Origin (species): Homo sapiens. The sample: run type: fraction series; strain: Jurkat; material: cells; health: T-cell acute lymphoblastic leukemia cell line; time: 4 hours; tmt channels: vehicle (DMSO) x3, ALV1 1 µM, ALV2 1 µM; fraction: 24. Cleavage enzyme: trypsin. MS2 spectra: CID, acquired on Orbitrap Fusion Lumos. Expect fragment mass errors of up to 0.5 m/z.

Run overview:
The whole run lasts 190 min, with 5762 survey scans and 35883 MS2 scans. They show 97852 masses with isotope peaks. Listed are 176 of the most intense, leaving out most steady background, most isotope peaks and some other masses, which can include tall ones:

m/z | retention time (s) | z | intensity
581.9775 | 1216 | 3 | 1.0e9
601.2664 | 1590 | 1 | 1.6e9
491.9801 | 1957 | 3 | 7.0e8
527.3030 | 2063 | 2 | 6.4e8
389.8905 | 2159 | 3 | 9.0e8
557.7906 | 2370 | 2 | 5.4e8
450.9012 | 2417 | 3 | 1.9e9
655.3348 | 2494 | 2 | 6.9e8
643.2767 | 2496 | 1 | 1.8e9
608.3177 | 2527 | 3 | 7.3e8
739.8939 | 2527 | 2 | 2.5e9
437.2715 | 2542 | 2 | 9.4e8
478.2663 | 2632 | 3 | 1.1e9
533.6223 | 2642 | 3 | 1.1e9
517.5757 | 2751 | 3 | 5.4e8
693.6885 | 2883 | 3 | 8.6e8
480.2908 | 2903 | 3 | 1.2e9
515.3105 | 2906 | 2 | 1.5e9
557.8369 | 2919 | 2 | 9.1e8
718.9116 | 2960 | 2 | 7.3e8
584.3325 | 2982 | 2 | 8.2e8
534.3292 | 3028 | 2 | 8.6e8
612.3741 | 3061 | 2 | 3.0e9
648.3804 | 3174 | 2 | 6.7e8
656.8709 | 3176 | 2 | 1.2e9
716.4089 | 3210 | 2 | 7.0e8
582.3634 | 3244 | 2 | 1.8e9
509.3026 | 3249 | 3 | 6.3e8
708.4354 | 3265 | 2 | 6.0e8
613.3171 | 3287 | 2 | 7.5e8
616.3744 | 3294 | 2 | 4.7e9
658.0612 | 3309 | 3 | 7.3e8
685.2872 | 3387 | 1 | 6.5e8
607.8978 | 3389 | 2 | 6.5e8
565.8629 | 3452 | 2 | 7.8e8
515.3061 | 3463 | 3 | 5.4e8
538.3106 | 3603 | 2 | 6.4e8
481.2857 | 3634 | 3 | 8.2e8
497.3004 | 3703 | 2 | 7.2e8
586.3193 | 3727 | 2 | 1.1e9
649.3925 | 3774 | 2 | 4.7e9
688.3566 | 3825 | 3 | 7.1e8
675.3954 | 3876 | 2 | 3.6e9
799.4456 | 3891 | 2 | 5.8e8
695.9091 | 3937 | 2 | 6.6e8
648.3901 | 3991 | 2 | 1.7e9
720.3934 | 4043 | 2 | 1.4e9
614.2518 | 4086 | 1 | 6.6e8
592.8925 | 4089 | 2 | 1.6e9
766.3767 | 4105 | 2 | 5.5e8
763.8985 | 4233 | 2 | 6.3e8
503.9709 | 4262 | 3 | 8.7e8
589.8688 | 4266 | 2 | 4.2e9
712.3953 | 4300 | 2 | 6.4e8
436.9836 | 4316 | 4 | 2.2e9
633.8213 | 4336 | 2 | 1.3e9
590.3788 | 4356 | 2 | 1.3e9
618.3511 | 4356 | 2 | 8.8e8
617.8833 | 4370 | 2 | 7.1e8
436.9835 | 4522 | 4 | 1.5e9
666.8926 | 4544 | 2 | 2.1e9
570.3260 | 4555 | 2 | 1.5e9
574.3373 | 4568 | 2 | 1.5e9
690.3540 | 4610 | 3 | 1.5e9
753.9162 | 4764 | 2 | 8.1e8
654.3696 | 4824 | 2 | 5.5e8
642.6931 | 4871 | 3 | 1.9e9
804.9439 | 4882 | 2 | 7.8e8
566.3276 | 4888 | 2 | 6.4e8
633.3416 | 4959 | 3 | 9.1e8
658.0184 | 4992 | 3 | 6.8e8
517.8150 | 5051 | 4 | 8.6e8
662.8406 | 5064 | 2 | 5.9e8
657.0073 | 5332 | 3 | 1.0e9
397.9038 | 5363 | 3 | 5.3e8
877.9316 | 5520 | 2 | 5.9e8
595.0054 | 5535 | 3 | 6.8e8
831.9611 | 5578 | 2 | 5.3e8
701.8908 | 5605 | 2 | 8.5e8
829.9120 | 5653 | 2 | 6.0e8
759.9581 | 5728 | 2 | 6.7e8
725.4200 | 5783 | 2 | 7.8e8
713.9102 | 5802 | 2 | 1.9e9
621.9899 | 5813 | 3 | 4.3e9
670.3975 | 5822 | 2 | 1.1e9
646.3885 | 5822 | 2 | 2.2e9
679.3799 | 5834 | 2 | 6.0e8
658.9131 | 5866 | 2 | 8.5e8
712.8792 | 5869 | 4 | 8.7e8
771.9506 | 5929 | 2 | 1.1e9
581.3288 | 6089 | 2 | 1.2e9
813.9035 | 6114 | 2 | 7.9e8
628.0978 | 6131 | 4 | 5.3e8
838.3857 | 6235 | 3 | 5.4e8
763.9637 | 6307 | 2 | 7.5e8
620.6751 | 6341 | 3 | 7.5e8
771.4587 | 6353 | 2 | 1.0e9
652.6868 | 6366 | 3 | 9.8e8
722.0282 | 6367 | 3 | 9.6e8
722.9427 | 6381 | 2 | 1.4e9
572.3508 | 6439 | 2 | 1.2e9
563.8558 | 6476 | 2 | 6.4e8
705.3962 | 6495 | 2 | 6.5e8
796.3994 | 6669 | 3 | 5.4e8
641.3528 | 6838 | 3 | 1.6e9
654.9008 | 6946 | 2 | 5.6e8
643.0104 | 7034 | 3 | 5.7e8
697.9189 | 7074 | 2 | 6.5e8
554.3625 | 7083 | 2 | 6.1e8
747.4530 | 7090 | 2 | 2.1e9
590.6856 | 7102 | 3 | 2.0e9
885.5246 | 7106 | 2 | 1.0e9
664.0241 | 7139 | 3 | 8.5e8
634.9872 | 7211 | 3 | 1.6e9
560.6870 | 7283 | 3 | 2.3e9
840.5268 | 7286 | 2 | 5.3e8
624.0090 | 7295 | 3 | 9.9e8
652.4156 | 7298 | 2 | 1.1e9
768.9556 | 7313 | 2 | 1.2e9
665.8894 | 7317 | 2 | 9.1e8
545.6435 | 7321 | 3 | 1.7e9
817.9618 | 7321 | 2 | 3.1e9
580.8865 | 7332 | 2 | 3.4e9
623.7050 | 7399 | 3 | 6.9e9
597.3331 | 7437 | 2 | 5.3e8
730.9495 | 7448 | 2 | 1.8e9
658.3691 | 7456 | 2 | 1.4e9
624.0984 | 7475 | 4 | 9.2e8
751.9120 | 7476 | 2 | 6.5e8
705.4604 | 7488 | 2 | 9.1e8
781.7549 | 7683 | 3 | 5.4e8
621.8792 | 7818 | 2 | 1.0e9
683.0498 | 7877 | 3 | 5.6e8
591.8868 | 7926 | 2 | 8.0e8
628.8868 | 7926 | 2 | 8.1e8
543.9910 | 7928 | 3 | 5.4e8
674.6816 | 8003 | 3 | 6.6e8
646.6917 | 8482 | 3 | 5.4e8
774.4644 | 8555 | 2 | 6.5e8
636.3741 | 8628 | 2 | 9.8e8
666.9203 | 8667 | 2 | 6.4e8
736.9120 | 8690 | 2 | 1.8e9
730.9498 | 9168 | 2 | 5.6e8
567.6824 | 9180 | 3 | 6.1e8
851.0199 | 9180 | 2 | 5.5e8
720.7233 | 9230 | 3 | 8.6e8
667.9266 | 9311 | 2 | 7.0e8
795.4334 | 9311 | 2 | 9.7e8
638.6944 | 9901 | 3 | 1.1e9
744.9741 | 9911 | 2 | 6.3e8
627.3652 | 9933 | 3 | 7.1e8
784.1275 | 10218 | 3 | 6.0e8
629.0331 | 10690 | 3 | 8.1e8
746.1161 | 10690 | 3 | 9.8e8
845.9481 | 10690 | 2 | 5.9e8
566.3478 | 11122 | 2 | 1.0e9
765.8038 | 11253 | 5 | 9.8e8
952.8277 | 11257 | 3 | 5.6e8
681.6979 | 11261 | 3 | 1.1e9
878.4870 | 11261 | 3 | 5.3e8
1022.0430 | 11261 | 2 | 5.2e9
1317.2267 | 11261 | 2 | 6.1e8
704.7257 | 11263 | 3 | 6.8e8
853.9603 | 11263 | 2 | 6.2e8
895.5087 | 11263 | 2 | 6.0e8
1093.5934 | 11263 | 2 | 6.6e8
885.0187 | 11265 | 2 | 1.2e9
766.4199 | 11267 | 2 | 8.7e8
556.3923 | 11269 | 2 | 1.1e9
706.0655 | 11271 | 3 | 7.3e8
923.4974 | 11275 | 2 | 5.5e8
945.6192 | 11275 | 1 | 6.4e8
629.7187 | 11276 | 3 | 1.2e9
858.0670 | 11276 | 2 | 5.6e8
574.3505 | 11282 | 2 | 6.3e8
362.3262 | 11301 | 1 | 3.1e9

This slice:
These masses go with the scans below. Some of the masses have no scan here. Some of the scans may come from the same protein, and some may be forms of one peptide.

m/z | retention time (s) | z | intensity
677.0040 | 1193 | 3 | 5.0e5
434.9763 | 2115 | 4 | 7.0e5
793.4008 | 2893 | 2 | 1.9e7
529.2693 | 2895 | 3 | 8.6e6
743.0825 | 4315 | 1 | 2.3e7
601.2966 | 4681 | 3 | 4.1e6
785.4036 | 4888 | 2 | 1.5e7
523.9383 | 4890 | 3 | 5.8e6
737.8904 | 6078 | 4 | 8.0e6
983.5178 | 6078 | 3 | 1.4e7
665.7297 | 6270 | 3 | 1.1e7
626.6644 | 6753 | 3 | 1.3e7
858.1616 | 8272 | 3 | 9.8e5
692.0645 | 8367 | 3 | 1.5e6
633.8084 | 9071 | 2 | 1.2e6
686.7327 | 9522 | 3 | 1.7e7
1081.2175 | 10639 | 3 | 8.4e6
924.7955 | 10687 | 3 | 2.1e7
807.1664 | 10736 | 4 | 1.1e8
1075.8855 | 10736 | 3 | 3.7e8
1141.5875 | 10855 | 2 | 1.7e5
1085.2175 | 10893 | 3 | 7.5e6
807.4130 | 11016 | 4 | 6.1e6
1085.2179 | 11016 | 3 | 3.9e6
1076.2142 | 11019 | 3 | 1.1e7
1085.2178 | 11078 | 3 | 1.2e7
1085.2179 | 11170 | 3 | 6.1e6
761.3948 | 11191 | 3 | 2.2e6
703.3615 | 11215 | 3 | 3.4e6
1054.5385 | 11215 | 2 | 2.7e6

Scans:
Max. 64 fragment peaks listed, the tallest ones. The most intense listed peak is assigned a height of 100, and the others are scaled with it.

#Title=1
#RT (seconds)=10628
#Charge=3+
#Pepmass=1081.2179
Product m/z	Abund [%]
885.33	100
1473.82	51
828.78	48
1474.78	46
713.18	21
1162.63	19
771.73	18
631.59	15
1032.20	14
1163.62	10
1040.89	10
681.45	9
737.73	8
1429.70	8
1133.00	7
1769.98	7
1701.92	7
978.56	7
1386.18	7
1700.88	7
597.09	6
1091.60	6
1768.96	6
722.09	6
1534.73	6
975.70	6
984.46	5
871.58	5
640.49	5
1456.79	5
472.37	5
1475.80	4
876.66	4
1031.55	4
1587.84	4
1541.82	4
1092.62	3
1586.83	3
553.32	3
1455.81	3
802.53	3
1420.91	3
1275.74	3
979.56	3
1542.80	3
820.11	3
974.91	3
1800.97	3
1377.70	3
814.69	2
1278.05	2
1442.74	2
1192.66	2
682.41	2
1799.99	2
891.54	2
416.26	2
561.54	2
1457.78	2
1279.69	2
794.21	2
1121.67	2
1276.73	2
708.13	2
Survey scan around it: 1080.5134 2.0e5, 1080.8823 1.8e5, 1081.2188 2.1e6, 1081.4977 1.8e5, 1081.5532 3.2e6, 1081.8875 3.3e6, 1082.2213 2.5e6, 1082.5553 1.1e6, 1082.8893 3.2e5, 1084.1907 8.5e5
Peptide call: none found

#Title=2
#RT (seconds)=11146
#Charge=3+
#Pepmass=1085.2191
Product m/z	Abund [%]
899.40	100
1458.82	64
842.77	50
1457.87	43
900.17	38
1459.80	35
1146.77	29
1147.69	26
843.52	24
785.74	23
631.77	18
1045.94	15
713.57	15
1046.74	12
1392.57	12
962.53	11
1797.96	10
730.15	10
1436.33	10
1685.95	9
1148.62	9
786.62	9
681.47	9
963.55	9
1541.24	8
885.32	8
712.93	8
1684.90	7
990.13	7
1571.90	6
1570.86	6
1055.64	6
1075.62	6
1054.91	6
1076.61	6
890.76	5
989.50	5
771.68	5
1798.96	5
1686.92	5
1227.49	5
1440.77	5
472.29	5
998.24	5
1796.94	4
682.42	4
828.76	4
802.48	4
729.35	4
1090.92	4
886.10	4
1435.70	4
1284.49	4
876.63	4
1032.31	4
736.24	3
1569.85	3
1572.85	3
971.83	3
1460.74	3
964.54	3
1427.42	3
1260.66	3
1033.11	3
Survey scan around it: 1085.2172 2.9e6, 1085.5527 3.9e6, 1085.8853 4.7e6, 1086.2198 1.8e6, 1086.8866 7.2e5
Peptide call: [+229.1629]-ADHQPLTEAS[+27.9949]YVNLPTIALC[+57.0215]NTDSPLR
Confidence in the match: 20%
Alternatives: [+229.1629]-ADHQPLT[+27.9949]EASYVNLPTIALC[+57.0215]NTDSPLR [15%]
The site of the modification is ambiguous.
Source protein: Small ribosomal subunit protein uS2 (RPSA, P08865) (or a close relative), if the peptide is right
Matched peaks for the leading candidate: 472.29 -> y4, 681.47 -> b4, 682.42 -> b4 iso1, 729.35 -> y13(2+), 736.24 -> b11(2+), 785.74 -> b12(2+) or y14(2+), 802.48 -> y7, 842.77 -> b13(2+), 899.40 -> b14(2+), 962.53 -> y8, 963.55 -> y8 iso1, 998.24 -> b16(2+), 1054.91 -> b17(2+), 1075.62 -> y9, 1146.77 -> y10 or b19(2+), 1440.77 -> y13-17, 1457.87 -> y13, 1569.85 -> b12, 1570.86 -> y14, 1571.90 -> y14 iso1, 1684.90 -> y15, 1796.94 -> b14

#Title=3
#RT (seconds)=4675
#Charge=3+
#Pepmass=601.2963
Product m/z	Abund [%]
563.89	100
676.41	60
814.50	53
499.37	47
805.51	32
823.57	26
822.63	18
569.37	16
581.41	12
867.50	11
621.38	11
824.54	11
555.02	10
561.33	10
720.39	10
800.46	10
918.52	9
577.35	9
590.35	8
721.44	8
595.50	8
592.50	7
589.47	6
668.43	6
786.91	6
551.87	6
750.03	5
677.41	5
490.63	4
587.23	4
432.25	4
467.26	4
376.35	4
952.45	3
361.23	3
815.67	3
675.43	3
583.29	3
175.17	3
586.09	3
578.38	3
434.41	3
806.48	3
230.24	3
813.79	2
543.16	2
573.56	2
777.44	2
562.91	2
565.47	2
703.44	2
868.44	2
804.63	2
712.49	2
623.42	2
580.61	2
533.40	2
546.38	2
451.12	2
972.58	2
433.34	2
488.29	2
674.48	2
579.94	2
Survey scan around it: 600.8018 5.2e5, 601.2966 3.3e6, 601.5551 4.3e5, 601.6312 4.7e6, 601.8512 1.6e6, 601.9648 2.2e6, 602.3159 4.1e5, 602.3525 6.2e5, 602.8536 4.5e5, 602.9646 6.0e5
Peptide call: [+229.1629]-MAEDELFNRYER
Confidence in the match: 99%
Source protein: Nuclear pore complex protein Nup107 (NUP107, P57740)
Matched peaks: 175.17 -> y1, 361.23 -> b1, 432.25 -> b2, 433.34 -> b2 iso1, 467.26 -> y3, 499.37 -> y7(2+), 555.02 -> y8-18(2+), 561.33 -> b3, 563.89 -> y8(2+), 581.41 -> b8-18(2+), 590.35 -> b8(2+), 621.38 -> y9(2+), 668.43 -> b9(2+), 676.41 -> b4, 677.41 -> b4 iso1, 720.39 -> y5-17, 750.03 -> b10(2+), 805.51 -> b5, 806.48 -> b5 iso1, 814.50 -> b11(2+), 867.50 -> y6-17, 868.44 -> y6-17 iso1, 918.52 -> b6

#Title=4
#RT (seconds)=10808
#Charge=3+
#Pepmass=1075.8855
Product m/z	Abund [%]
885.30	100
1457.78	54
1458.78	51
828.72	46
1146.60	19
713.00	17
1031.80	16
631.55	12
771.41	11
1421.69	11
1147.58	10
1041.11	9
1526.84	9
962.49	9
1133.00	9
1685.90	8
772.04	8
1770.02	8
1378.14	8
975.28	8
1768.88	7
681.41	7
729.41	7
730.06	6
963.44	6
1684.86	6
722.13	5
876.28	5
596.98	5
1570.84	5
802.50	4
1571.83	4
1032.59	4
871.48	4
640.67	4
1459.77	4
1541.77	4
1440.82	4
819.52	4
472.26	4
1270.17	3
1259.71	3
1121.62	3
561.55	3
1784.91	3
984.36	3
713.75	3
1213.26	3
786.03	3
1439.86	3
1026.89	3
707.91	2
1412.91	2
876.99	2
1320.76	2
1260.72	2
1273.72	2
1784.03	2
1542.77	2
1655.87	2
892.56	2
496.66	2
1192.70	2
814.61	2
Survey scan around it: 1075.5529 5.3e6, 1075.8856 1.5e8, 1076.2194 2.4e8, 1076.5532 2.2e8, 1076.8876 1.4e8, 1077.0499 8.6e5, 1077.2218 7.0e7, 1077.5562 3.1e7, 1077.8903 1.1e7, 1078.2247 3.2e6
Peptide call: [+229.1629]-ADHQPLTEASYVNLPTIALC[+57.0215]NTDSPLR
Confidence in the match: 99%
Source protein: Small ribosomal subunit protein uS2 (RPSA, P08865) (or a close relative)
Matched peaks: 472.26 -> y4, 561.55 -> b8(2+), 596.98 -> b9(2+), 631.55 -> b10-18(2+), 681.41 -> b4, 713.00 -> b11-18(2+), 722.13 -> b11(2+), 729.41 -> y13(2+), 771.41 -> b12(2+), 786.03 -> y14(2+), 802.50 -> y7, 819.52 -> b13-18(2+), 828.72 -> b13(2+), 885.30 -> b14(2+), 962.49 -> y8, 963.44 -> y8 iso1, 1031.80 -> b17-18(2+), 1121.62 -> b8, 1133.00 -> b19(2+), 1146.60 -> y10, 1147.58 -> y10 iso1, 1192.70 -> b9, 1259.71 -> y11, 1421.69 -> b24(2+), 1439.86 -> y13-18, 1457.78 -> y13, 1458.78 -> y13 iso1, 1541.77 -> b12, 1542.77 -> b12 iso1, 1570.84 -> y14, 1571.83 -> y14 iso1, 1655.87 -> b13, 1684.86 -> y15, 1768.88 -> b14, 1770.02 -> b14 iso1, 1784.03 -> y16

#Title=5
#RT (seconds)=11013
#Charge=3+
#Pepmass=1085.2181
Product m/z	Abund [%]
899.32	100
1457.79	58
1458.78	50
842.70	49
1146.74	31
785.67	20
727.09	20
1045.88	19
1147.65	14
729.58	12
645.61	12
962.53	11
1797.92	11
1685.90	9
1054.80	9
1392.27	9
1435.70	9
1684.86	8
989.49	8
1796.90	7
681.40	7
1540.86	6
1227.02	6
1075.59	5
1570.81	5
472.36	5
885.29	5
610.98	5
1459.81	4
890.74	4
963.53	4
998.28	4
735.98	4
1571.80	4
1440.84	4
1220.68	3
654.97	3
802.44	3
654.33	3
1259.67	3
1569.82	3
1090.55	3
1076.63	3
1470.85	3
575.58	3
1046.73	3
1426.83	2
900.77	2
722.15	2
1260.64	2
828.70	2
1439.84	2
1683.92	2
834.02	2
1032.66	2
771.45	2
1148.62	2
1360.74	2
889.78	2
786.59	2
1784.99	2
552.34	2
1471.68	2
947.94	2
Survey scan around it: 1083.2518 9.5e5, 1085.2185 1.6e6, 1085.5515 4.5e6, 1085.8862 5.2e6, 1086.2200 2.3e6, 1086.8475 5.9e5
Relative to scan 4, this peptide measures about 28.00 Da heavier. Recurring here: that scan's y4, y7, y8, y11, y13, y13(2+), y14 and y15. Shifted by that mass, divided by the ion's charge: that scan's b8(2+) to 575.58, b9 to 1220.68, b9(2+) to 610.98, b11(2+) to 735.98, b12 to 1569.82.
Peptide call: [+229.1629]-ADHQPLT[+27.9949]EASYVNLPTIALC[+57.0215]NTDSPLR
Confidence in the match: 75%
Alternatives: [+229.1629]-ADHQPLTEAS[+27.9949]YVNLPTIALC[+57.0215]NTDSPLR [5%]
The site of the modification is ambiguous.
Source protein: Small ribosomal subunit protein uS2 (RPSA, P08865) (or a close relative)
Matched peaks for the leading candidate: 472.36 -> y4, 575.58 -> b8(2+), 610.98 -> b9(2+), 645.61 -> b10-18(2+), 654.33 -> b10(2+), 681.40 -> b4, 727.09 -> b11-18(2+), 729.58 -> y13(2+), 735.98 -> b11(2+), 785.67 -> b12(2+), 802.44 -> y7, 842.70 -> b13(2+), 899.32 -> b14(2+), 962.53 -> y8, 963.53 -> y8 iso1, 998.28 -> b16(2+), 1045.88 -> b17-18(2+), 1054.80 -> b17(2+), 1075.59 -> y9, 1076.63 -> y9 iso1, 1146.74 -> b19(2+) or y10, 1220.68 -> b9, 1259.67 -> y11, 1260.64 -> y11 iso1, 1360.74 -> y12, 1457.79 -> y13, 1458.78 -> y13 iso1, 1470.85 -> b11, 1471.68 -> b11 iso1, 1569.82 -> b12, 1570.81 -> y14, 1571.80 -> y14 iso1, 1683.92 -> b13, 1684.86 -> y15, 1685.90 -> y15 iso1, 1796.90 -> b14

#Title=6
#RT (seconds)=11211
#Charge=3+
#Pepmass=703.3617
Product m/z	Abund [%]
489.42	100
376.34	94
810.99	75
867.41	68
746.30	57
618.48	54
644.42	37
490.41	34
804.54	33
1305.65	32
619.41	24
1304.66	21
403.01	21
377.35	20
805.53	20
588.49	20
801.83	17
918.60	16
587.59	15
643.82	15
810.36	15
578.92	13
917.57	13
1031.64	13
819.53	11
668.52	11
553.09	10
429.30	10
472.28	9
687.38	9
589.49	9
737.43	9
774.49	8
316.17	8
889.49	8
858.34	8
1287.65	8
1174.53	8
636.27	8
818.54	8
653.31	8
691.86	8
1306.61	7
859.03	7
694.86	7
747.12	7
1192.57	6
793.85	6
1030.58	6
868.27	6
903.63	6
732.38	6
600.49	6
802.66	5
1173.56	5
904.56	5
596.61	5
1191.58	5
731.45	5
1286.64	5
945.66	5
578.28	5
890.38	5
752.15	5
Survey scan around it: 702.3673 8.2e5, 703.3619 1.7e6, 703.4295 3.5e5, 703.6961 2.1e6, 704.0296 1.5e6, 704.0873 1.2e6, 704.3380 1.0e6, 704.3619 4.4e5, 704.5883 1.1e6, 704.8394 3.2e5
Peptide call: NPLFC[+57.0215]GAENTSLWELK[+229.1629]
Confidence in the match: 99%
Source protein: CCAAT/enhancer-binding protein zeta (CEBPZ, Q03701)
Matched peaks: 376.34 -> y1, 377.35 -> y1 iso1, 403.01 -> y4(2+), 472.28 -> b4, 489.42 -> y2, 490.41 -> y2 iso1, 553.09 -> b10(2+), 587.59 -> b11-18(2+), 596.61 -> b11(2+), 600.49 -> y3-18, 618.48 -> y3, 619.41 -> y3 iso1, 643.82 -> b12-18(2+), 732.38 -> a7, 746.30 -> b13(2+), 804.54 -> y4, 805.53 -> y4 iso1, 889.49 -> b8, 890.38 -> b8 iso1, 917.57 -> y5, 1173.56 -> b11-18, 1174.53 -> b11-17, 1191.58 -> b11, 1286.64 -> b12-18, 1287.65 -> b12-17, 1304.66 -> b12

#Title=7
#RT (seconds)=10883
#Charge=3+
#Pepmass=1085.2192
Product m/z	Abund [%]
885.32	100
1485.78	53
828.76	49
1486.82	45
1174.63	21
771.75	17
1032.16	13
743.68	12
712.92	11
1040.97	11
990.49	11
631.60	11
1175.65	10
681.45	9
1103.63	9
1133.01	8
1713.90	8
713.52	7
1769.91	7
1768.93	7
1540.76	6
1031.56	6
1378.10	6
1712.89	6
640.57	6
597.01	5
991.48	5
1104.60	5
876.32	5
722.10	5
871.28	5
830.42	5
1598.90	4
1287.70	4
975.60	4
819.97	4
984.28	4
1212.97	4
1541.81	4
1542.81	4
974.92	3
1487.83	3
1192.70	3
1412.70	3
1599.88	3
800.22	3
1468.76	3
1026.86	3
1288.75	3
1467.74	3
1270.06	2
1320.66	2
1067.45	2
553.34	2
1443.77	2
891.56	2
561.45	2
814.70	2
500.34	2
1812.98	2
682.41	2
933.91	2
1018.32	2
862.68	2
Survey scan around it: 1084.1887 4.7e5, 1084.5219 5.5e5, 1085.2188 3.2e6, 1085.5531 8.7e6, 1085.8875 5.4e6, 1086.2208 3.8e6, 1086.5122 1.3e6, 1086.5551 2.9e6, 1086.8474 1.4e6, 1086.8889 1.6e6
Against scan 4, the neutral mass is about 28.00 Da heavier. Recurring here: that scan's b9, b9(2+), b11(2+), b12(2+), b13(2+), b14, b14(2+) and b19(2+). Moved by the same mass: that scan's y4 to 500.34, y7 to 830.42, y8 to 990.49, y10 to 1174.63, y11 to 1287.70.
Peptide call: [+229.1629]-ADHQPLTEASYVNLPTIALC[+57.0215]NTDS[+27.9949]PLR
Confidence in the match: 80%
Source protein: Small ribosomal subunit protein uS2 (RPSA, P08865) (or a close relative), if the peptide is right
Matched peaks: 500.34 -> y4, 553.34 -> b3, 561.45 -> b8(2+), 597.01 -> b9(2+), 631.60 -> b10-18(2+), 640.57 -> b10(2+), 681.45 -> b4, 682.41 -> b4 iso1, 712.92 -> b11-18(2+), 722.10 -> b11(2+), 743.68 -> y13(2+), 771.75 -> b12(2+), 800.22 -> y14(2+), 828.76 -> b13(2+), 830.42 -> y7, 885.32 -> b14(2+), 891.56 -> b6, 984.28 -> b16(2+), 990.49 -> y8, 991.48 -> y8 iso1, 1040.97 -> b17(2+), 1103.63 -> y9 or b8-18, 1133.01 -> b19(2+), 1174.63 -> y10, 1192.70 -> b9, 1287.70 -> y11, 1288.75 -> y11 iso1, 1467.74 -> y13-18, 1485.78 -> y13, 1486.82 -> y13 iso1, 1598.90 -> y14, 1599.88 -> y14 iso1, 1712.89 -> y15, 1768.93 -> b14, 1769.91 -> b14 iso1

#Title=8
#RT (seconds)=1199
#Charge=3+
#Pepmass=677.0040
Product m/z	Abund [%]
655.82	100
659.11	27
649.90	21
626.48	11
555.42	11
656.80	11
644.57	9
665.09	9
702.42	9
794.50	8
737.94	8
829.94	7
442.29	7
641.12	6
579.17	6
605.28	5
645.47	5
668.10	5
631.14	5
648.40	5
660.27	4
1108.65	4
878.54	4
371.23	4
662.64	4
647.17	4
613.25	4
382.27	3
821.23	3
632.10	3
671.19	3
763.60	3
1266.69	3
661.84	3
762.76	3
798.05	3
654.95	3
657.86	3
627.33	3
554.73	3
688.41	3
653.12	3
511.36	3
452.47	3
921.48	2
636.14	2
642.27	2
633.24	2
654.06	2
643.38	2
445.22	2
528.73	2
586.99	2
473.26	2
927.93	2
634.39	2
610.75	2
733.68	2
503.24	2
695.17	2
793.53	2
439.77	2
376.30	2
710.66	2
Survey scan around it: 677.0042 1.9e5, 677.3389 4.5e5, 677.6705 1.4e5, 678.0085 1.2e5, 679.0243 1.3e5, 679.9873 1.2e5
Peptide call: [+229.1629]-SQM[+15.9949]NSQTEDHALAPVR
Confidence in the match: 99%
Source protein: Mitochondrial ribonuclease P catalytic subunit (PRORP, O15091)
Matched peaks: 371.23 -> y3, 442.29 -> y4, 445.22 -> b2, 555.42 -> y5, 626.48 -> y6, 627.33 -> y6 iso1, 688.41 -> b4-18, 702.42 -> b10(2+), 737.94 -> b11(2+), 763.60 -> y7, 794.50 -> b12(2+), 829.94 -> b13(2+), 921.48 -> b6, 1108.65 -> y10, 1266.69 -> b9

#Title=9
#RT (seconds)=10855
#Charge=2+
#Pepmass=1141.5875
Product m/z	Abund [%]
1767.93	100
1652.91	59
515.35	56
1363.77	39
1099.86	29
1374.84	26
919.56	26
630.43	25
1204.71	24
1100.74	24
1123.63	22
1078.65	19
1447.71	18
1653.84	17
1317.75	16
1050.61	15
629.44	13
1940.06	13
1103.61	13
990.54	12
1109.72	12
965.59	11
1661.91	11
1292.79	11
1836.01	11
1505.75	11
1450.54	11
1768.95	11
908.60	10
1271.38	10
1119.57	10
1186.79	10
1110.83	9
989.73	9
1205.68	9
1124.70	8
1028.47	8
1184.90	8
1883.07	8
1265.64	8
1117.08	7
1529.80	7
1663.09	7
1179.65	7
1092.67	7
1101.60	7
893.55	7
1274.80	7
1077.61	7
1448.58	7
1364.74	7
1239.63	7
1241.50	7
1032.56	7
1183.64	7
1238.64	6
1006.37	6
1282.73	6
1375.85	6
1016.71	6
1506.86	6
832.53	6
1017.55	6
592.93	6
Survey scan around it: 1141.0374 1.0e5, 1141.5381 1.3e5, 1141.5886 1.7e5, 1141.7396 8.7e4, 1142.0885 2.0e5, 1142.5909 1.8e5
Peptide call: [+229.1629]-LGN[+0.9840]DFMGITLASSQAVSNAR
Confidence in the match: 98%
Source protein: Glyoxalase domain-containing protein 4 (GLOD4, Q9HC38)
Matched peaks: 515.35 -> b3, 630.43 -> b4, 832.53 -> y8, 908.60 -> b6, 919.56 -> y9, 965.59 -> b7, 990.54 -> y10, 1050.61 -> a8, 1078.65 -> b8, 1103.61 -> y11, 1179.65 -> b9, 1186.79 -> y12-18, 1204.71 -> y12, 1205.68 -> y12 iso1, 1274.80 -> b10-18, 1292.79 -> b10, 1317.75 -> y13, 1363.77 -> b11, 1364.74 -> b11 iso1, 1374.84 -> y14, 1375.85 -> y14 iso1, 1505.75 -> y15, 1506.86 -> y15 iso1, 1652.91 -> y16, 1653.84 -> y16 iso1, 1767.93 -> y17, 1768.95 -> y17 iso1, 1836.01 -> b16, 1883.07 -> y18, 1940.06 -> y19

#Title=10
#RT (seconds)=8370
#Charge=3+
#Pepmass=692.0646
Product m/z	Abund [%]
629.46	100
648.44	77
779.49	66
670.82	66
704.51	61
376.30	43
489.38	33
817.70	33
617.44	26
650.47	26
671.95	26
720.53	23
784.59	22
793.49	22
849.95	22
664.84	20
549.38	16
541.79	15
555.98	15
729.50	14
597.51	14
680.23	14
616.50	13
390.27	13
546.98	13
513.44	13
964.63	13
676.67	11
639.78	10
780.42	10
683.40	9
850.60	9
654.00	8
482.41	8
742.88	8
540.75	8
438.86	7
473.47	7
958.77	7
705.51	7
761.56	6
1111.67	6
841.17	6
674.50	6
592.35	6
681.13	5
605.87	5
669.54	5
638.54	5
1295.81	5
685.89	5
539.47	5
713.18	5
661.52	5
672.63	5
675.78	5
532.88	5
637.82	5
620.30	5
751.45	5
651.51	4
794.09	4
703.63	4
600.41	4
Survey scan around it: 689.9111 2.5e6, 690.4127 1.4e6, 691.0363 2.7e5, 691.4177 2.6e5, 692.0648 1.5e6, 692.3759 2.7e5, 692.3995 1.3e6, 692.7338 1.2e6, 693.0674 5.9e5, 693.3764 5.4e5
Peptide call: [+229.1629]-IAVHEPSFM[+15.9949]ISQLK[+229.1629]
Confidence in the match: 99%
Source protein: Stromal interaction molecule 2 (STIM2, Q9P246)
Matched peaks: 376.30 -> y1, 390.27 -> b5(2+), 438.86 -> b6(2+), 482.41 -> b7(2+), 489.38 -> y2, 513.44 -> b3, 546.98 -> b8-18(2+), 555.98 -> b8(2+), 617.44 -> y3, 629.46 -> b9(2+), 648.44 -> y9(2+), 650.47 -> b4, 651.51 -> b4 iso1, 685.89 -> b10(2+), 704.51 -> y4, 705.51 -> y4 iso1, 720.53 -> b11-18(2+), 729.50 -> b11(2+), 751.45 -> a5, 761.56 -> b5-18, 779.49 -> b5, 780.42 -> b5 iso1, 784.59 -> b12-18(2+), 793.49 -> b12(2+), 817.70 -> y5, 849.95 -> b13(2+), 964.63 -> y6, 1111.67 -> y7, 1295.81 -> y9

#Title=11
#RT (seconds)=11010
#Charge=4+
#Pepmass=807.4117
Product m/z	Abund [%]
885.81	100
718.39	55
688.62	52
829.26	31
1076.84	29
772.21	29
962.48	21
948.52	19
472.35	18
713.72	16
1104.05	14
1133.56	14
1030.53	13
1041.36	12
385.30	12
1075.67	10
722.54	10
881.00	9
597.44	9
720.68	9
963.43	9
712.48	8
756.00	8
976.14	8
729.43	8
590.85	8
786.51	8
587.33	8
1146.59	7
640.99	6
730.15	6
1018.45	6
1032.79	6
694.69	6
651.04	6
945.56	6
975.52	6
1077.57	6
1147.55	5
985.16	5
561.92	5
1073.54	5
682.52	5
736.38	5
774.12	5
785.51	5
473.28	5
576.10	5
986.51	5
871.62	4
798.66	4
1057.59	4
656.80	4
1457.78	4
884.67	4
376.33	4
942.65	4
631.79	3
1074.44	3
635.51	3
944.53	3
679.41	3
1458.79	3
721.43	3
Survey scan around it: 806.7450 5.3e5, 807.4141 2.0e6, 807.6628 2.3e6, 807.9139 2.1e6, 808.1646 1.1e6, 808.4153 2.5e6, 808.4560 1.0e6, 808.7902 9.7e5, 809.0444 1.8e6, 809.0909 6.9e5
Against scan 4, the neutral mass is about 0.98 Da heavier. Shared peaks include scan 4's b8(2+), b9(2+), b11(2+), y4, y8, y10, y13 and y13(2+).
Peptide call: [+229.1629]-ADHQ[+0.9840]PLTEASYVNLPTIALC[+57.0215]NTDSPLR
Confidence in the match: 90%
Source protein: Small ribosomal subunit protein uS2 (RPSA, P08865) (or a close relative)
Matched peaks: 385.30 -> y3, 472.35 -> y4, 473.28 -> y4 iso1, 561.92 -> b8(2+), 587.33 -> y5, 597.44 -> b9(2+), 640.99 -> b10(2+), 682.52 -> b4, 688.62 -> y6, 722.54 -> b11(2+), 729.43 -> y13(2+), 772.21 -> b12(2+), 829.26 -> b13(2+), 885.81 -> b14(2+), 944.53 -> y8-18, 962.48 -> y8, 963.43 -> y8 iso1, 1041.36 -> b17(2+), 1057.59 -> y9-18, 1075.67 -> y9, 1076.84 -> b18(2+), 1133.56 -> b19(2+), 1146.59 -> y10, 1147.55 -> y10 iso1, 1457.78 -> y13, 1458.79 -> y13 iso1

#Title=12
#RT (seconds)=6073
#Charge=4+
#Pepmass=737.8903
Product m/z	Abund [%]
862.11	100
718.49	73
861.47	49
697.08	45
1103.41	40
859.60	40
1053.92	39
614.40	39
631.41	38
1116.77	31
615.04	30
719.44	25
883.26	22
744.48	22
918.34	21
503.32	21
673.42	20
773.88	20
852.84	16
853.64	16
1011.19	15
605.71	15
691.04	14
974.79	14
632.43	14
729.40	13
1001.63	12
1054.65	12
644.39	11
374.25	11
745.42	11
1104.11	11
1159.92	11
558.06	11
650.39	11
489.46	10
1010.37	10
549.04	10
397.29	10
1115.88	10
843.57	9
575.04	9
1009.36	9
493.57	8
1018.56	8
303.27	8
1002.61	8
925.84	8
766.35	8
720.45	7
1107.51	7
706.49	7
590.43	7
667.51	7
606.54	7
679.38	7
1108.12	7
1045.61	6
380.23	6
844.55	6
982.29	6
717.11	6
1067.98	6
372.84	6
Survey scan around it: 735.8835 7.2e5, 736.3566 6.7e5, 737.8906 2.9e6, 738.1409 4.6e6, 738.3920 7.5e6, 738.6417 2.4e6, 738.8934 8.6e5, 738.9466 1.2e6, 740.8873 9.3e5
Peptide call: [+229.1629]-TGTTQPNGQIPQATHSVSAVLQEAQR
Confidence in the match: 99%
Source protein: Amyloid beta A4 precursor protein-binding family B member 1-interacting protein (APBB1IP, Q7Z5R6)
Matched peaks: 303.27 -> y2, 372.84 -> y6(2+), 374.25 -> y3, 489.46 -> b3, 503.32 -> y4, 575.04 -> y16(3+), 590.43 -> b4, 614.40 -> b10(2+) or y5-17, 631.41 -> y5, 632.43 -> y5 iso1, 718.49 -> b5, 719.44 -> b5 iso1, 744.48 -> y6, 745.42 -> y6 iso1, 843.57 -> y7, 844.55 -> y7 iso1, 861.47 -> y16(2+), 918.34 -> y17(2+), 974.79 -> b17(2+), 982.29 -> y18(2+), 1001.63 -> y9, 1002.61 -> y9 iso1, 1053.92 -> b19(2+), 1067.98 -> y20(2+), 1103.41 -> b20(2+), 1159.92 -> b21(2+)

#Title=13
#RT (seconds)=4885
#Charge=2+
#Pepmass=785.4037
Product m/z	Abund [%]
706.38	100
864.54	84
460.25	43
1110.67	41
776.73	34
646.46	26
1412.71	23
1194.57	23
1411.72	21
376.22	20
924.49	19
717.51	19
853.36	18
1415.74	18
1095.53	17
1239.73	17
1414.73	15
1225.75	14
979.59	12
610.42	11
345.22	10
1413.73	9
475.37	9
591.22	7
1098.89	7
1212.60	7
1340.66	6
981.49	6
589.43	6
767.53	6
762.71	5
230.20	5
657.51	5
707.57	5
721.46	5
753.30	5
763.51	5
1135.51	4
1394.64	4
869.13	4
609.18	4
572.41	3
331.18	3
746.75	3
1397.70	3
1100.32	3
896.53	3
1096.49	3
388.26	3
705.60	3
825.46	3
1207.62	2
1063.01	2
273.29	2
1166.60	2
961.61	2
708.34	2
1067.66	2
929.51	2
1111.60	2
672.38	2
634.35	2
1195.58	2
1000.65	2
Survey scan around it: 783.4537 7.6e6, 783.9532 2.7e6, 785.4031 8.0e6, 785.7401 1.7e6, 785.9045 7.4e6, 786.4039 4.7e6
Peptide call: [+229.1629]-DDMDFAGNVK[+229.1629]
Confidence in the match: 99%
Source protein: CCAAT/enhancer-binding protein zeta (CEBPZ, Q03701)
Matched peaks: 345.22 -> b1, 376.22 -> y1, 460.25 -> b2, 475.37 -> y2, 572.41 -> y3-17, 589.43 -> y3, 591.22 -> b3, 646.46 -> y4, 706.38 -> b4, 707.57 -> b4 iso1, 717.51 -> y5, 776.73 -> precursor-18(2+), 825.46 -> a5, 853.36 -> b5, 864.54 -> y6, 896.53 -> a6, 924.49 -> b6, 961.61 -> y7-18, 979.59 -> y7, 981.49 -> b7, 1095.53 -> b8, 1096.49 -> b8 iso1, 1110.67 -> y8, 1111.60 -> y8 iso1, 1166.60 -> a9, 1194.57 -> b9, 1195.58 -> b9 iso1, 1207.62 -> y9-18, 1225.75 -> y9

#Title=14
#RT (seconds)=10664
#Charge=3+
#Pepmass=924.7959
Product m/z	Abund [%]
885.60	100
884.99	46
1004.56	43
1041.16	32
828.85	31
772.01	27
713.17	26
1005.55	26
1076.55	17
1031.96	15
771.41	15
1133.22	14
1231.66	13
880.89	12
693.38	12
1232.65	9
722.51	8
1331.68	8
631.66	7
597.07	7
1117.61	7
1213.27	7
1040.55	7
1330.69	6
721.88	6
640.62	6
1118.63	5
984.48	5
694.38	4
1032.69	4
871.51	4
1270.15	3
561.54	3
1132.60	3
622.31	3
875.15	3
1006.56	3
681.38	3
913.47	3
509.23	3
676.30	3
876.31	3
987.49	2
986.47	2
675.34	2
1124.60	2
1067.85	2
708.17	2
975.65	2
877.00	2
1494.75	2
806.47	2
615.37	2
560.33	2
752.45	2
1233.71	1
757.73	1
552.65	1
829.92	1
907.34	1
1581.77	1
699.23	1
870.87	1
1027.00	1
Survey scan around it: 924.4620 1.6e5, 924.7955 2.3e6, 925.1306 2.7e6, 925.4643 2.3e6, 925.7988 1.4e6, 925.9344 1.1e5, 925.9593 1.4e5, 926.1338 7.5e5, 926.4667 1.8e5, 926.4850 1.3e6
Against scan 4, the neutral mass is about 453.27 Da lighter. Shared peaks include scan 4's b4, b8(2+), b9(2+), b11(2+), b12(2+), b13(2+), b14(2+) and b19(2+). Moved by the same mass: scan 4's y8 to 509.23 (y4 here), y10 to 693.38 (y6 here), y13 to 1004.56 (y9 here), y14 to 1117.61 (y10 here), y15 to 1231.66 (y11 here).
Peptide call: [+229.1629]-ADHQPLTEASYVNLPTIALC[+57.0215]NTD
Confidence in the match: 99%
Source protein: Small ribosomal subunit protein uS2 (RPSA, P08865) (or a close relative)
Matched peaks: 509.23 -> y4, 561.54 -> b8(2+), 597.07 -> b9(2+), 622.31 -> y5, 640.62 -> b10(2+), 675.34 -> y6-18, 676.30 -> y6-17, 681.38 -> b4, 693.38 -> y6, 694.38 -> y6 iso1, 713.17 -> b11-18(2+), 721.88 -> b11(2+), 771.41 -> b12(2+), 828.85 -> b13(2+), 884.99 -> b14(2+), 986.47 -> y9-18, 987.49 -> y9-17, 1004.56 -> y9, 1005.55 -> y9 iso1, 1031.96 -> b17-18(2+) or b17-17(2+), 1040.55 -> b17(2+), 1076.55 -> b18(2+), 1117.61 -> y10, 1118.63 -> y10 iso1, 1132.60 -> b19(2+), 1231.66 -> y11, 1232.65 -> y11 iso1, 1330.69 -> y12

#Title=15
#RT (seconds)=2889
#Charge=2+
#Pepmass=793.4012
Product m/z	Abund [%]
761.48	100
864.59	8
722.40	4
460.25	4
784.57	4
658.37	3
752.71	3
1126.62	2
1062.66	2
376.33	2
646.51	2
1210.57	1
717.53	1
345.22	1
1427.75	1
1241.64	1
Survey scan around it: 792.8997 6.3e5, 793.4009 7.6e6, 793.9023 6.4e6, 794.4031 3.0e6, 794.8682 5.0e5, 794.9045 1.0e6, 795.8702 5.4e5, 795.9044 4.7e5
Against scan 13, this peptide measures about 16.00 Da heavier. Shared peaks include scan 13's b1, b2, y1, y4, y5 and y6. Moved by the same mass: scan 13's b4 to 722.40, b9 to 1210.57, y8 to 1126.62, y9 to 1241.64.
Peptide call: [+229.1629]-DDM[+15.9949]DFAGNVK[+229.1629]
Confidence in the match: 99%
Source protein: CCAAT/enhancer-binding protein zeta (CEBPZ, Q03701)
Matched peaks: 345.22 -> b1, 376.33 -> y1, 460.25 -> b2, 646.51 -> y4, 717.53 -> y5, 722.40 -> b4, 784.57 -> precursor-18(2+), 864.59 -> y6, 1126.62 -> y8, 1210.57 -> b9, 1241.64 -> y9

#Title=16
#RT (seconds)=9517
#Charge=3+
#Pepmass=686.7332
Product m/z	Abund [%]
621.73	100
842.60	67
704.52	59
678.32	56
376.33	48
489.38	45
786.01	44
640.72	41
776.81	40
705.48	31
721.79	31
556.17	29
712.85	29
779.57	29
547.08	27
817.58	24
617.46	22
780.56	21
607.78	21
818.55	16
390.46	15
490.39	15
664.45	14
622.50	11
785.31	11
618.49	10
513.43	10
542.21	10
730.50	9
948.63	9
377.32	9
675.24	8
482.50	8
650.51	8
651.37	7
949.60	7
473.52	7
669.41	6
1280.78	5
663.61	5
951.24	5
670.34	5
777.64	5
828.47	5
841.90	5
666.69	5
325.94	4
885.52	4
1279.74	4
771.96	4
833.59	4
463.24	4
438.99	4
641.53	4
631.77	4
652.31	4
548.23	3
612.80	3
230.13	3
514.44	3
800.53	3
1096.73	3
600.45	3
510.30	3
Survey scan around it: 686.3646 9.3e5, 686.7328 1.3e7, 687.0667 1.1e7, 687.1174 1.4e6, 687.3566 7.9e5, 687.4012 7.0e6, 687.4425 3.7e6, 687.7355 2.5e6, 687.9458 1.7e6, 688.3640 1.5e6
Against scan 10, the neutral mass is about 15.99 Da lighter. The peaks in common include that scan's b6(2+), b7(2+), b8(2+), y1, y2, y3, y4 and y5. Shifted by that mass, divided by the ion's charge: that scan's b9(2+) to 621.73, b10(2+) to 678.32, b11(2+) to 721.79, b12(2+) to 785.31, b13(2+) to 841.90.
Peptide call: [+229.1629]-IAVHEPSFMISQLK[+229.1629]
Confidence in the match: 99%
Source protein: Stromal interaction molecule 2 (STIM2, Q9P246)
Matched peaks: 325.94 -> b4(2+), 376.33 -> y1, 377.32 -> y1 iso1, 390.46 -> b5(2+), 438.99 -> b6(2+), 482.50 -> b7(2+), 489.38 -> y2, 490.39 -> y2 iso1, 513.43 -> b3, 514.44 -> b3 iso1, 547.08 -> b8-18(2+), 556.17 -> b8(2+), 600.45 -> y3-17, 617.46 -> y3, 618.49 -> y3 iso1, 621.73 -> b9(2+), 640.72 -> y9(2+), 650.51 -> b4, 678.32 -> b10(2+), 704.52 -> y4, 705.48 -> y4 iso1, 721.79 -> b11(2+), 779.57 -> b5, 785.31 -> b12(2+), 800.53 -> y5-17, 817.58 -> y5, 818.55 -> y5 iso1, 841.90 -> b13(2+), 948.63 -> y6, 1279.74 -> y9

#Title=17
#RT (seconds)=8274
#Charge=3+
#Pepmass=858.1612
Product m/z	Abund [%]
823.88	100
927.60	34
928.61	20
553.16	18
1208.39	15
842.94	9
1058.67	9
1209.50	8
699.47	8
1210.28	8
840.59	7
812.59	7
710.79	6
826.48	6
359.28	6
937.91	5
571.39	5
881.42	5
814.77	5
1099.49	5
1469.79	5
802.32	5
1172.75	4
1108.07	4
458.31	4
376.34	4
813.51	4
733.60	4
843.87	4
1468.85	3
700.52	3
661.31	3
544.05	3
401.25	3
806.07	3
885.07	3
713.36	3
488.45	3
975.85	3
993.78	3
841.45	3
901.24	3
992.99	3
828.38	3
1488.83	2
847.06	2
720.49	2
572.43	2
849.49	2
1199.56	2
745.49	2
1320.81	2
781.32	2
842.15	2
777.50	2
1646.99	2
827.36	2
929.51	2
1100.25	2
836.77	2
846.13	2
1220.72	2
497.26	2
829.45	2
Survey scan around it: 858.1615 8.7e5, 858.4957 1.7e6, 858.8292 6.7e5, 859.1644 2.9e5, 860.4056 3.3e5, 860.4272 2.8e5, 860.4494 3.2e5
Peptide call: [+229.1629]-EVLQIDPEVTDEEIK[+229.1629]K[+229.1629]
Confidence in the match: 99%
Source protein: DnaJ homolog subfamily C member 8 (DNAJC8, O75937)
Matched peaks: 376.34 -> y1, 458.31 -> b2, 488.45 -> y4(2+), 553.16 -> y5(2+), 571.39 -> b3, 572.43 -> b3 iso1, 699.47 -> b4, 700.52 -> b4 iso1, 733.60 -> y2, 812.59 -> b5, 813.51 -> b5 iso1, 823.88 -> y10(2+), 927.60 -> b6, 928.61 -> b6 iso1, 975.85 -> y4, 1320.81 -> y7, 1468.85 -> b11

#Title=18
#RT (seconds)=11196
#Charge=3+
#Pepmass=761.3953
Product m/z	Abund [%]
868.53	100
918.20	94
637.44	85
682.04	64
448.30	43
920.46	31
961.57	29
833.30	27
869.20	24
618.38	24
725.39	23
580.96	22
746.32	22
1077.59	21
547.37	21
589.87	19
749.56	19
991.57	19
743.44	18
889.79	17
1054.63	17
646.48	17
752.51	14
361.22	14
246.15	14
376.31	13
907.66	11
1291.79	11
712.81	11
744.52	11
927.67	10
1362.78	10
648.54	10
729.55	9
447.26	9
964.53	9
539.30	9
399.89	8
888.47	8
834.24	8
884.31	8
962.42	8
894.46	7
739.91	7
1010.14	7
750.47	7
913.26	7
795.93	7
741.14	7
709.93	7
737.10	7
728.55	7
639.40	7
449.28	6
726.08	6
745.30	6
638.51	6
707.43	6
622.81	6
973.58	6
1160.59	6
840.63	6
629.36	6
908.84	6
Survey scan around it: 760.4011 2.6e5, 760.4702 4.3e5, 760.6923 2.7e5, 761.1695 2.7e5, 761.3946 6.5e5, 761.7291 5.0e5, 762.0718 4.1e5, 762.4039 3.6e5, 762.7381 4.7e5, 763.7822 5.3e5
Peptide call: [+229.1629]-LGNDFMGITLASSQAVSN[+0.9840]AR
Confidence in the match: 95%
Source protein: Glyoxalase domain-containing protein 4 (GLOD4, Q9HC38)
Matched peaks: 246.15 -> y2, 361.22 -> y3, 448.30 -> y4, 449.28 -> y4 iso1, 539.30 -> b8(2+), 547.37 -> y5, 589.87 -> b9(2+), 618.38 -> y6, 629.36 -> b4, 637.44 -> b10-18(2+), 646.48 -> b10(2+), 682.04 -> b11(2+), 725.39 -> b12(2+), 746.32 -> y7, 833.30 -> y8 or b14(2+), 868.53 -> b15(2+), 918.20 -> b16(2+), 920.46 -> y9, 961.57 -> b17(2+) or y19-18(2+), 964.53 -> b7, 973.58 -> y10-18, 991.57 -> y10, 1010.14 -> b18-18(2+), 1054.63 -> b19(2+), 1077.59 -> b8, 1160.59 -> b9-18, 1291.79 -> b10, 1362.78 -> b11

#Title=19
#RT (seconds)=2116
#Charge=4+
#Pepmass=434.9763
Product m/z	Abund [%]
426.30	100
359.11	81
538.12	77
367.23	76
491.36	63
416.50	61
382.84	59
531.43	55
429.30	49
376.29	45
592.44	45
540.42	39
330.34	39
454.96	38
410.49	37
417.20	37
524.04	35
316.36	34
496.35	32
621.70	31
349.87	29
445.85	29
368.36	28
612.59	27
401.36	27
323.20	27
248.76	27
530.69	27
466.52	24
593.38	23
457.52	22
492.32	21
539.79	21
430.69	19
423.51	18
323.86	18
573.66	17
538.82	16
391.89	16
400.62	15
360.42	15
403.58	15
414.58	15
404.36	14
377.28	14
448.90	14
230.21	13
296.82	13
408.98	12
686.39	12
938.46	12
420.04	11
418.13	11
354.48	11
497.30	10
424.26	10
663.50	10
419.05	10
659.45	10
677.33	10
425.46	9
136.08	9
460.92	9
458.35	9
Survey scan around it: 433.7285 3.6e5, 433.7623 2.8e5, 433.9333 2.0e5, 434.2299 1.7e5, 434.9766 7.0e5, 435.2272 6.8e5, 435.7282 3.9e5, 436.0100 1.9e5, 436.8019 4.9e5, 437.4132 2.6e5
Peptide call: [+229.1629]-HEYFMHATDK[+229.1629]
Confidence in the match: 99%
Source protein: Dystroglycan 1 (DAG1, Q14118)
Matched peaks: 136.08 -> immonium Y, 248.76 -> b2(2+), 296.82 -> y3(2+), 330.34 -> b3(2+), 359.11 -> b6(3+), 367.23 -> b1, 376.29 -> y1, 377.28 -> y1 iso1, 382.84 -> b7(3+), 416.50 -> b8(3+), 430.69 -> precursor-18(4+), 454.96 -> b9(3+), 466.52 -> y6(2+), 491.36 -> y2, 492.32 -> y2 iso1, 496.35 -> b2, 497.30 -> b2 iso1, 538.12 -> b6(2+), 539.79 -> y7(2+), 573.66 -> b7(2+), 592.44 -> y3, 593.38 -> y3 iso1, 621.70 -> y8(2+), 659.45 -> b3, 663.50 -> y4

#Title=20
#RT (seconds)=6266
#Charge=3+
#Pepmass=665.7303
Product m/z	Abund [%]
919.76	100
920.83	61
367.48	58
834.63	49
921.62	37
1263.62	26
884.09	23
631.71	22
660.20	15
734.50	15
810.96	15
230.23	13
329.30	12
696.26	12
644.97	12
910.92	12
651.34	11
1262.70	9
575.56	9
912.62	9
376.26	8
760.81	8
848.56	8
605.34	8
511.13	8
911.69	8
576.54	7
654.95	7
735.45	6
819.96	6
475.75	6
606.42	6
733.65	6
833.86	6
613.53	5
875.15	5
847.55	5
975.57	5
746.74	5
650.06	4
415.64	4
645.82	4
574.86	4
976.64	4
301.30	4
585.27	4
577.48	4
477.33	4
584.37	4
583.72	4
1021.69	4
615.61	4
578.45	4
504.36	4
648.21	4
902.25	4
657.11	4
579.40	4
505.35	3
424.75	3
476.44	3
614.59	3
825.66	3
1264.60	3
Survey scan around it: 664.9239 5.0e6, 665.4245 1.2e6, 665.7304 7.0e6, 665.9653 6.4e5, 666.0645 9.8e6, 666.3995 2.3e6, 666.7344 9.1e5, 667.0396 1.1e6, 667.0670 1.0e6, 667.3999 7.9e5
Peptide call: [+229.1629]-VFEELQATDK[+229.1629]K[+229.1629]
Confidence in the match: 99%
Source protein: Nuclear pore complex protein Nup107 (NUP107, P57740)
Matched peaks: 301.30 -> a1, 329.30 -> b1, 367.48 -> y2(2+), 376.26 -> y1, 476.44 -> b2, 511.13 -> y5(2+), 605.34 -> b3, 631.71 -> y7(2+) or b9(2+), 696.26 -> y8(2+), 733.65 -> y2, 734.50 -> b4, 735.45 -> b4 iso1, 760.81 -> y9(2+), 847.55 -> b5, 848.56 -> y3, 975.57 -> b6, 1262.70 -> b9

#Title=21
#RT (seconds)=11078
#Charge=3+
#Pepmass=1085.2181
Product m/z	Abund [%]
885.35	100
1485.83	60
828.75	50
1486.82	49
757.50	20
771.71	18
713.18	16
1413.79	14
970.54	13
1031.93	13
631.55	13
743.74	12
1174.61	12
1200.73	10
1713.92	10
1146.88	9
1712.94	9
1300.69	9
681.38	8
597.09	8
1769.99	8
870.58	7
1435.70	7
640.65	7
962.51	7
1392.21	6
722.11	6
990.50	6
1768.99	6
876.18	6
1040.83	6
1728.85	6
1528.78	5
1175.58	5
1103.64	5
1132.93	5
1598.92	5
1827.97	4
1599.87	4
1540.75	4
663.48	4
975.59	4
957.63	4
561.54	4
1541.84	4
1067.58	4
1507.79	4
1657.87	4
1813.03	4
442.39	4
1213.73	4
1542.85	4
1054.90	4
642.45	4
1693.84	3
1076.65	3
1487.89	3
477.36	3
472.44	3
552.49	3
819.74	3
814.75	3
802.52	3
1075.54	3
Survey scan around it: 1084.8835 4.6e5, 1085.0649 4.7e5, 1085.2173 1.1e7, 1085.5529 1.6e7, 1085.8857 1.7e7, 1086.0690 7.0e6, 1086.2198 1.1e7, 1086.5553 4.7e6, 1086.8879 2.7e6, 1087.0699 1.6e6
Peptide call: unknown

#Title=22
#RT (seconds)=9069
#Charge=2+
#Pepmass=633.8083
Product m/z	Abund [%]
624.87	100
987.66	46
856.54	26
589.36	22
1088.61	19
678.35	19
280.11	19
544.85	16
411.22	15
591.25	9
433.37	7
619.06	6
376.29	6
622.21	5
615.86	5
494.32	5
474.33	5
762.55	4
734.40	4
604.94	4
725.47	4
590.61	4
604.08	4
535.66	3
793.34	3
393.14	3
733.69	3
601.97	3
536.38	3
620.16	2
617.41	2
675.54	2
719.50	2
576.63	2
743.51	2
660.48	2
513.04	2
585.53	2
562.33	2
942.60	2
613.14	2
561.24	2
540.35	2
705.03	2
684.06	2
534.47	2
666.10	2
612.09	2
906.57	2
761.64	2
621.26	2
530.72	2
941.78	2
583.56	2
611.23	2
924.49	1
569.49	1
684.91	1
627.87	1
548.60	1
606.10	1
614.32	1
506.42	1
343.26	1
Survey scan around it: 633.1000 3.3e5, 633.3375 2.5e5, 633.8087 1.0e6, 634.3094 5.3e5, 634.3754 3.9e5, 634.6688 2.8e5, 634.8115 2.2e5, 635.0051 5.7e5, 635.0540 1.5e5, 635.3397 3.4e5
Peptide call: [+229.1629]-MLDPGLMTC[+57.0215]
Confidence in the match: 99%
Source protein: CCAAT/enhancer-binding protein zeta (CEBPZ, Q03701)
Matched peaks: 280.11 -> y2, 393.14 -> y3-18, 411.22 -> y3, 474.33 -> b2, 589.36 -> b3, 624.87 -> precursor-18(2+), 678.35 -> y6, 725.47 -> b5-18, 743.51 -> b5, 793.34 -> y7, 856.54 -> b6, 987.66 -> b7, 1088.61 -> b8

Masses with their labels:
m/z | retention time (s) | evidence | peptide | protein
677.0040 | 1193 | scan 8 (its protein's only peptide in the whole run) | [+229.1629]-SQM[+15.9949]NSQTEDHALAPVR | PRORP (rests on one peptide)
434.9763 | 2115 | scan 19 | [+229.1629]-HEYFMHATDK[+229.1629] | DAG1
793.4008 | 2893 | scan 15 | [+229.1629]-DDM[+15.9949]DFAGNVK[+229.1629] | CEBPZ
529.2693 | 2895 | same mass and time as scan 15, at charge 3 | [+229.1629]-DDM[+15.9949]DFAGNVK[+229.1629] | CEBPZ
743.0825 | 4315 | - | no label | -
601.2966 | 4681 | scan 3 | [+229.1629]-MAEDELFNRYER | NUP107
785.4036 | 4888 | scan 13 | [+229.1629]-DDMDFAGNVK[+229.1629] | CEBPZ
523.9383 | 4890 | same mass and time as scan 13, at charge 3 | [+229.1629]-DDMDFAGNVK[+229.1629] | CEBPZ
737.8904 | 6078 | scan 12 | [+229.1629]-TGTTQPNGQIPQATHSVSAVLQEAQR | APBB1IP
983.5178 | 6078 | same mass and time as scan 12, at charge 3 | [+229.1629]-TGTTQPNGQIPQATHSVSAVLQEAQR | APBB1IP
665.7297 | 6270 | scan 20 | [+229.1629]-VFEELQATDK[+229.1629]K[+229.1629] | NUP107
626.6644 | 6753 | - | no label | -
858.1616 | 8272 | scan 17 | [+229.1629]-EVLQIDPEVTDEEIK[+229.1629]K[+229.1629] | DNAJC8
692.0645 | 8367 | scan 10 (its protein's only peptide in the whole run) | [+229.1629]-IAVHEPSFM[+15.9949]ISQLK[+229.1629] | STIM2 (rests on one peptide)
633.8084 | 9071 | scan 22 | [+229.1629]-MLDPGLMTC[+57.0215] | CEBPZ
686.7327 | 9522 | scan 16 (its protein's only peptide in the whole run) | [+229.1629]-IAVHEPSFMISQLK[+229.1629] | STIM2 (rests on one peptide)
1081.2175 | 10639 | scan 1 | no label | -
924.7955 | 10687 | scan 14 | [+229.1629]-ADHQPLTEASYVNLPTIALC[+57.0215]NTD | RPSA (or a close relative)
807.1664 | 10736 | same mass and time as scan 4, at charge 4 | [+229.1629]-ADHQPLTEASYVNLPTIALC[+57.0215]NTDSPLR | RPSA (or a close relative)
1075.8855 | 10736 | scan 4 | [+229.1629]-ADHQPLTEASYVNLPTIALC[+57.0215]NTDSPLR | RPSA (or a close relative)
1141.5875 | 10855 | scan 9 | [+229.1629]-LGN[+0.9840]DFMGITLASSQAVSNAR | GLOD4
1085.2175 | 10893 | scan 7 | [+229.1629]-ADHQPLTEASYVNLPTIALC[+57.0215]NTDS[+27.9949]PLR (uncertain) | RPSA (or a close relative), if the peptide is right
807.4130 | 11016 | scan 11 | [+229.1629]-ADHQ[+0.9840]PLTEASYVNLPTIALC[+57.0215]NTDSPLR | RPSA (or a close relative)
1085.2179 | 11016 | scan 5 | [+229.1629]-ADHQPLT[+27.9949]EASYVNLPTIALC[+57.0215]NTDSPLR (site uncertain) | RPSA (or a close relative)
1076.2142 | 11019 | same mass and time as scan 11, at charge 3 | [+229.1629]-ADHQ[+0.9840]PLTEASYVNLPTIALC[+57.0215]NTDSPLR | RPSA (or a close relative)
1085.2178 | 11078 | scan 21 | no label | -
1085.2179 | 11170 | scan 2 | [+229.1629]-ADHQPLTEAS[+27.9949]YVNLPTIALC[+57.0215]NTDSPLR (only a guess) | RPSA (or a close relative), if the peptide is right
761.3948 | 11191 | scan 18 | [+229.1629]-LGNDFMGITLASSQAVSN[+0.9840]AR | GLOD4
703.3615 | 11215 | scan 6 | NPLFC[+57.0215]GAENTSLWELK[+229.1629] | CEBPZ
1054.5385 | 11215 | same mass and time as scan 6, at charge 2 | NPLFC[+57.0215]GAENTSLWELK[+229.1629] | CEBPZ

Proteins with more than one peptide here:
- Scans 3 and 20: 2 peptides of Nuclear pore complex protein Nup107 (NUP107, P57740). These scans cover residues 414-425 and 492-502 of its 925 residues.
- Scans 4, 5, 11 and 14: 2 peptides of Small ribosomal subunit protein uS2 (RPSA, P08865). These scans cover residues 129-155 of its 295 residues. Each could also come from a close relative. Scans 2 and 7 may belong here too.
- Scans 6, 13, 15 and 22: 3 peptides of CCAAT/enhancer-binding protein zeta (CEBPZ, Q03701). These scans cover residues 552-560, 702-717 and 862-871 of its 1054 residues.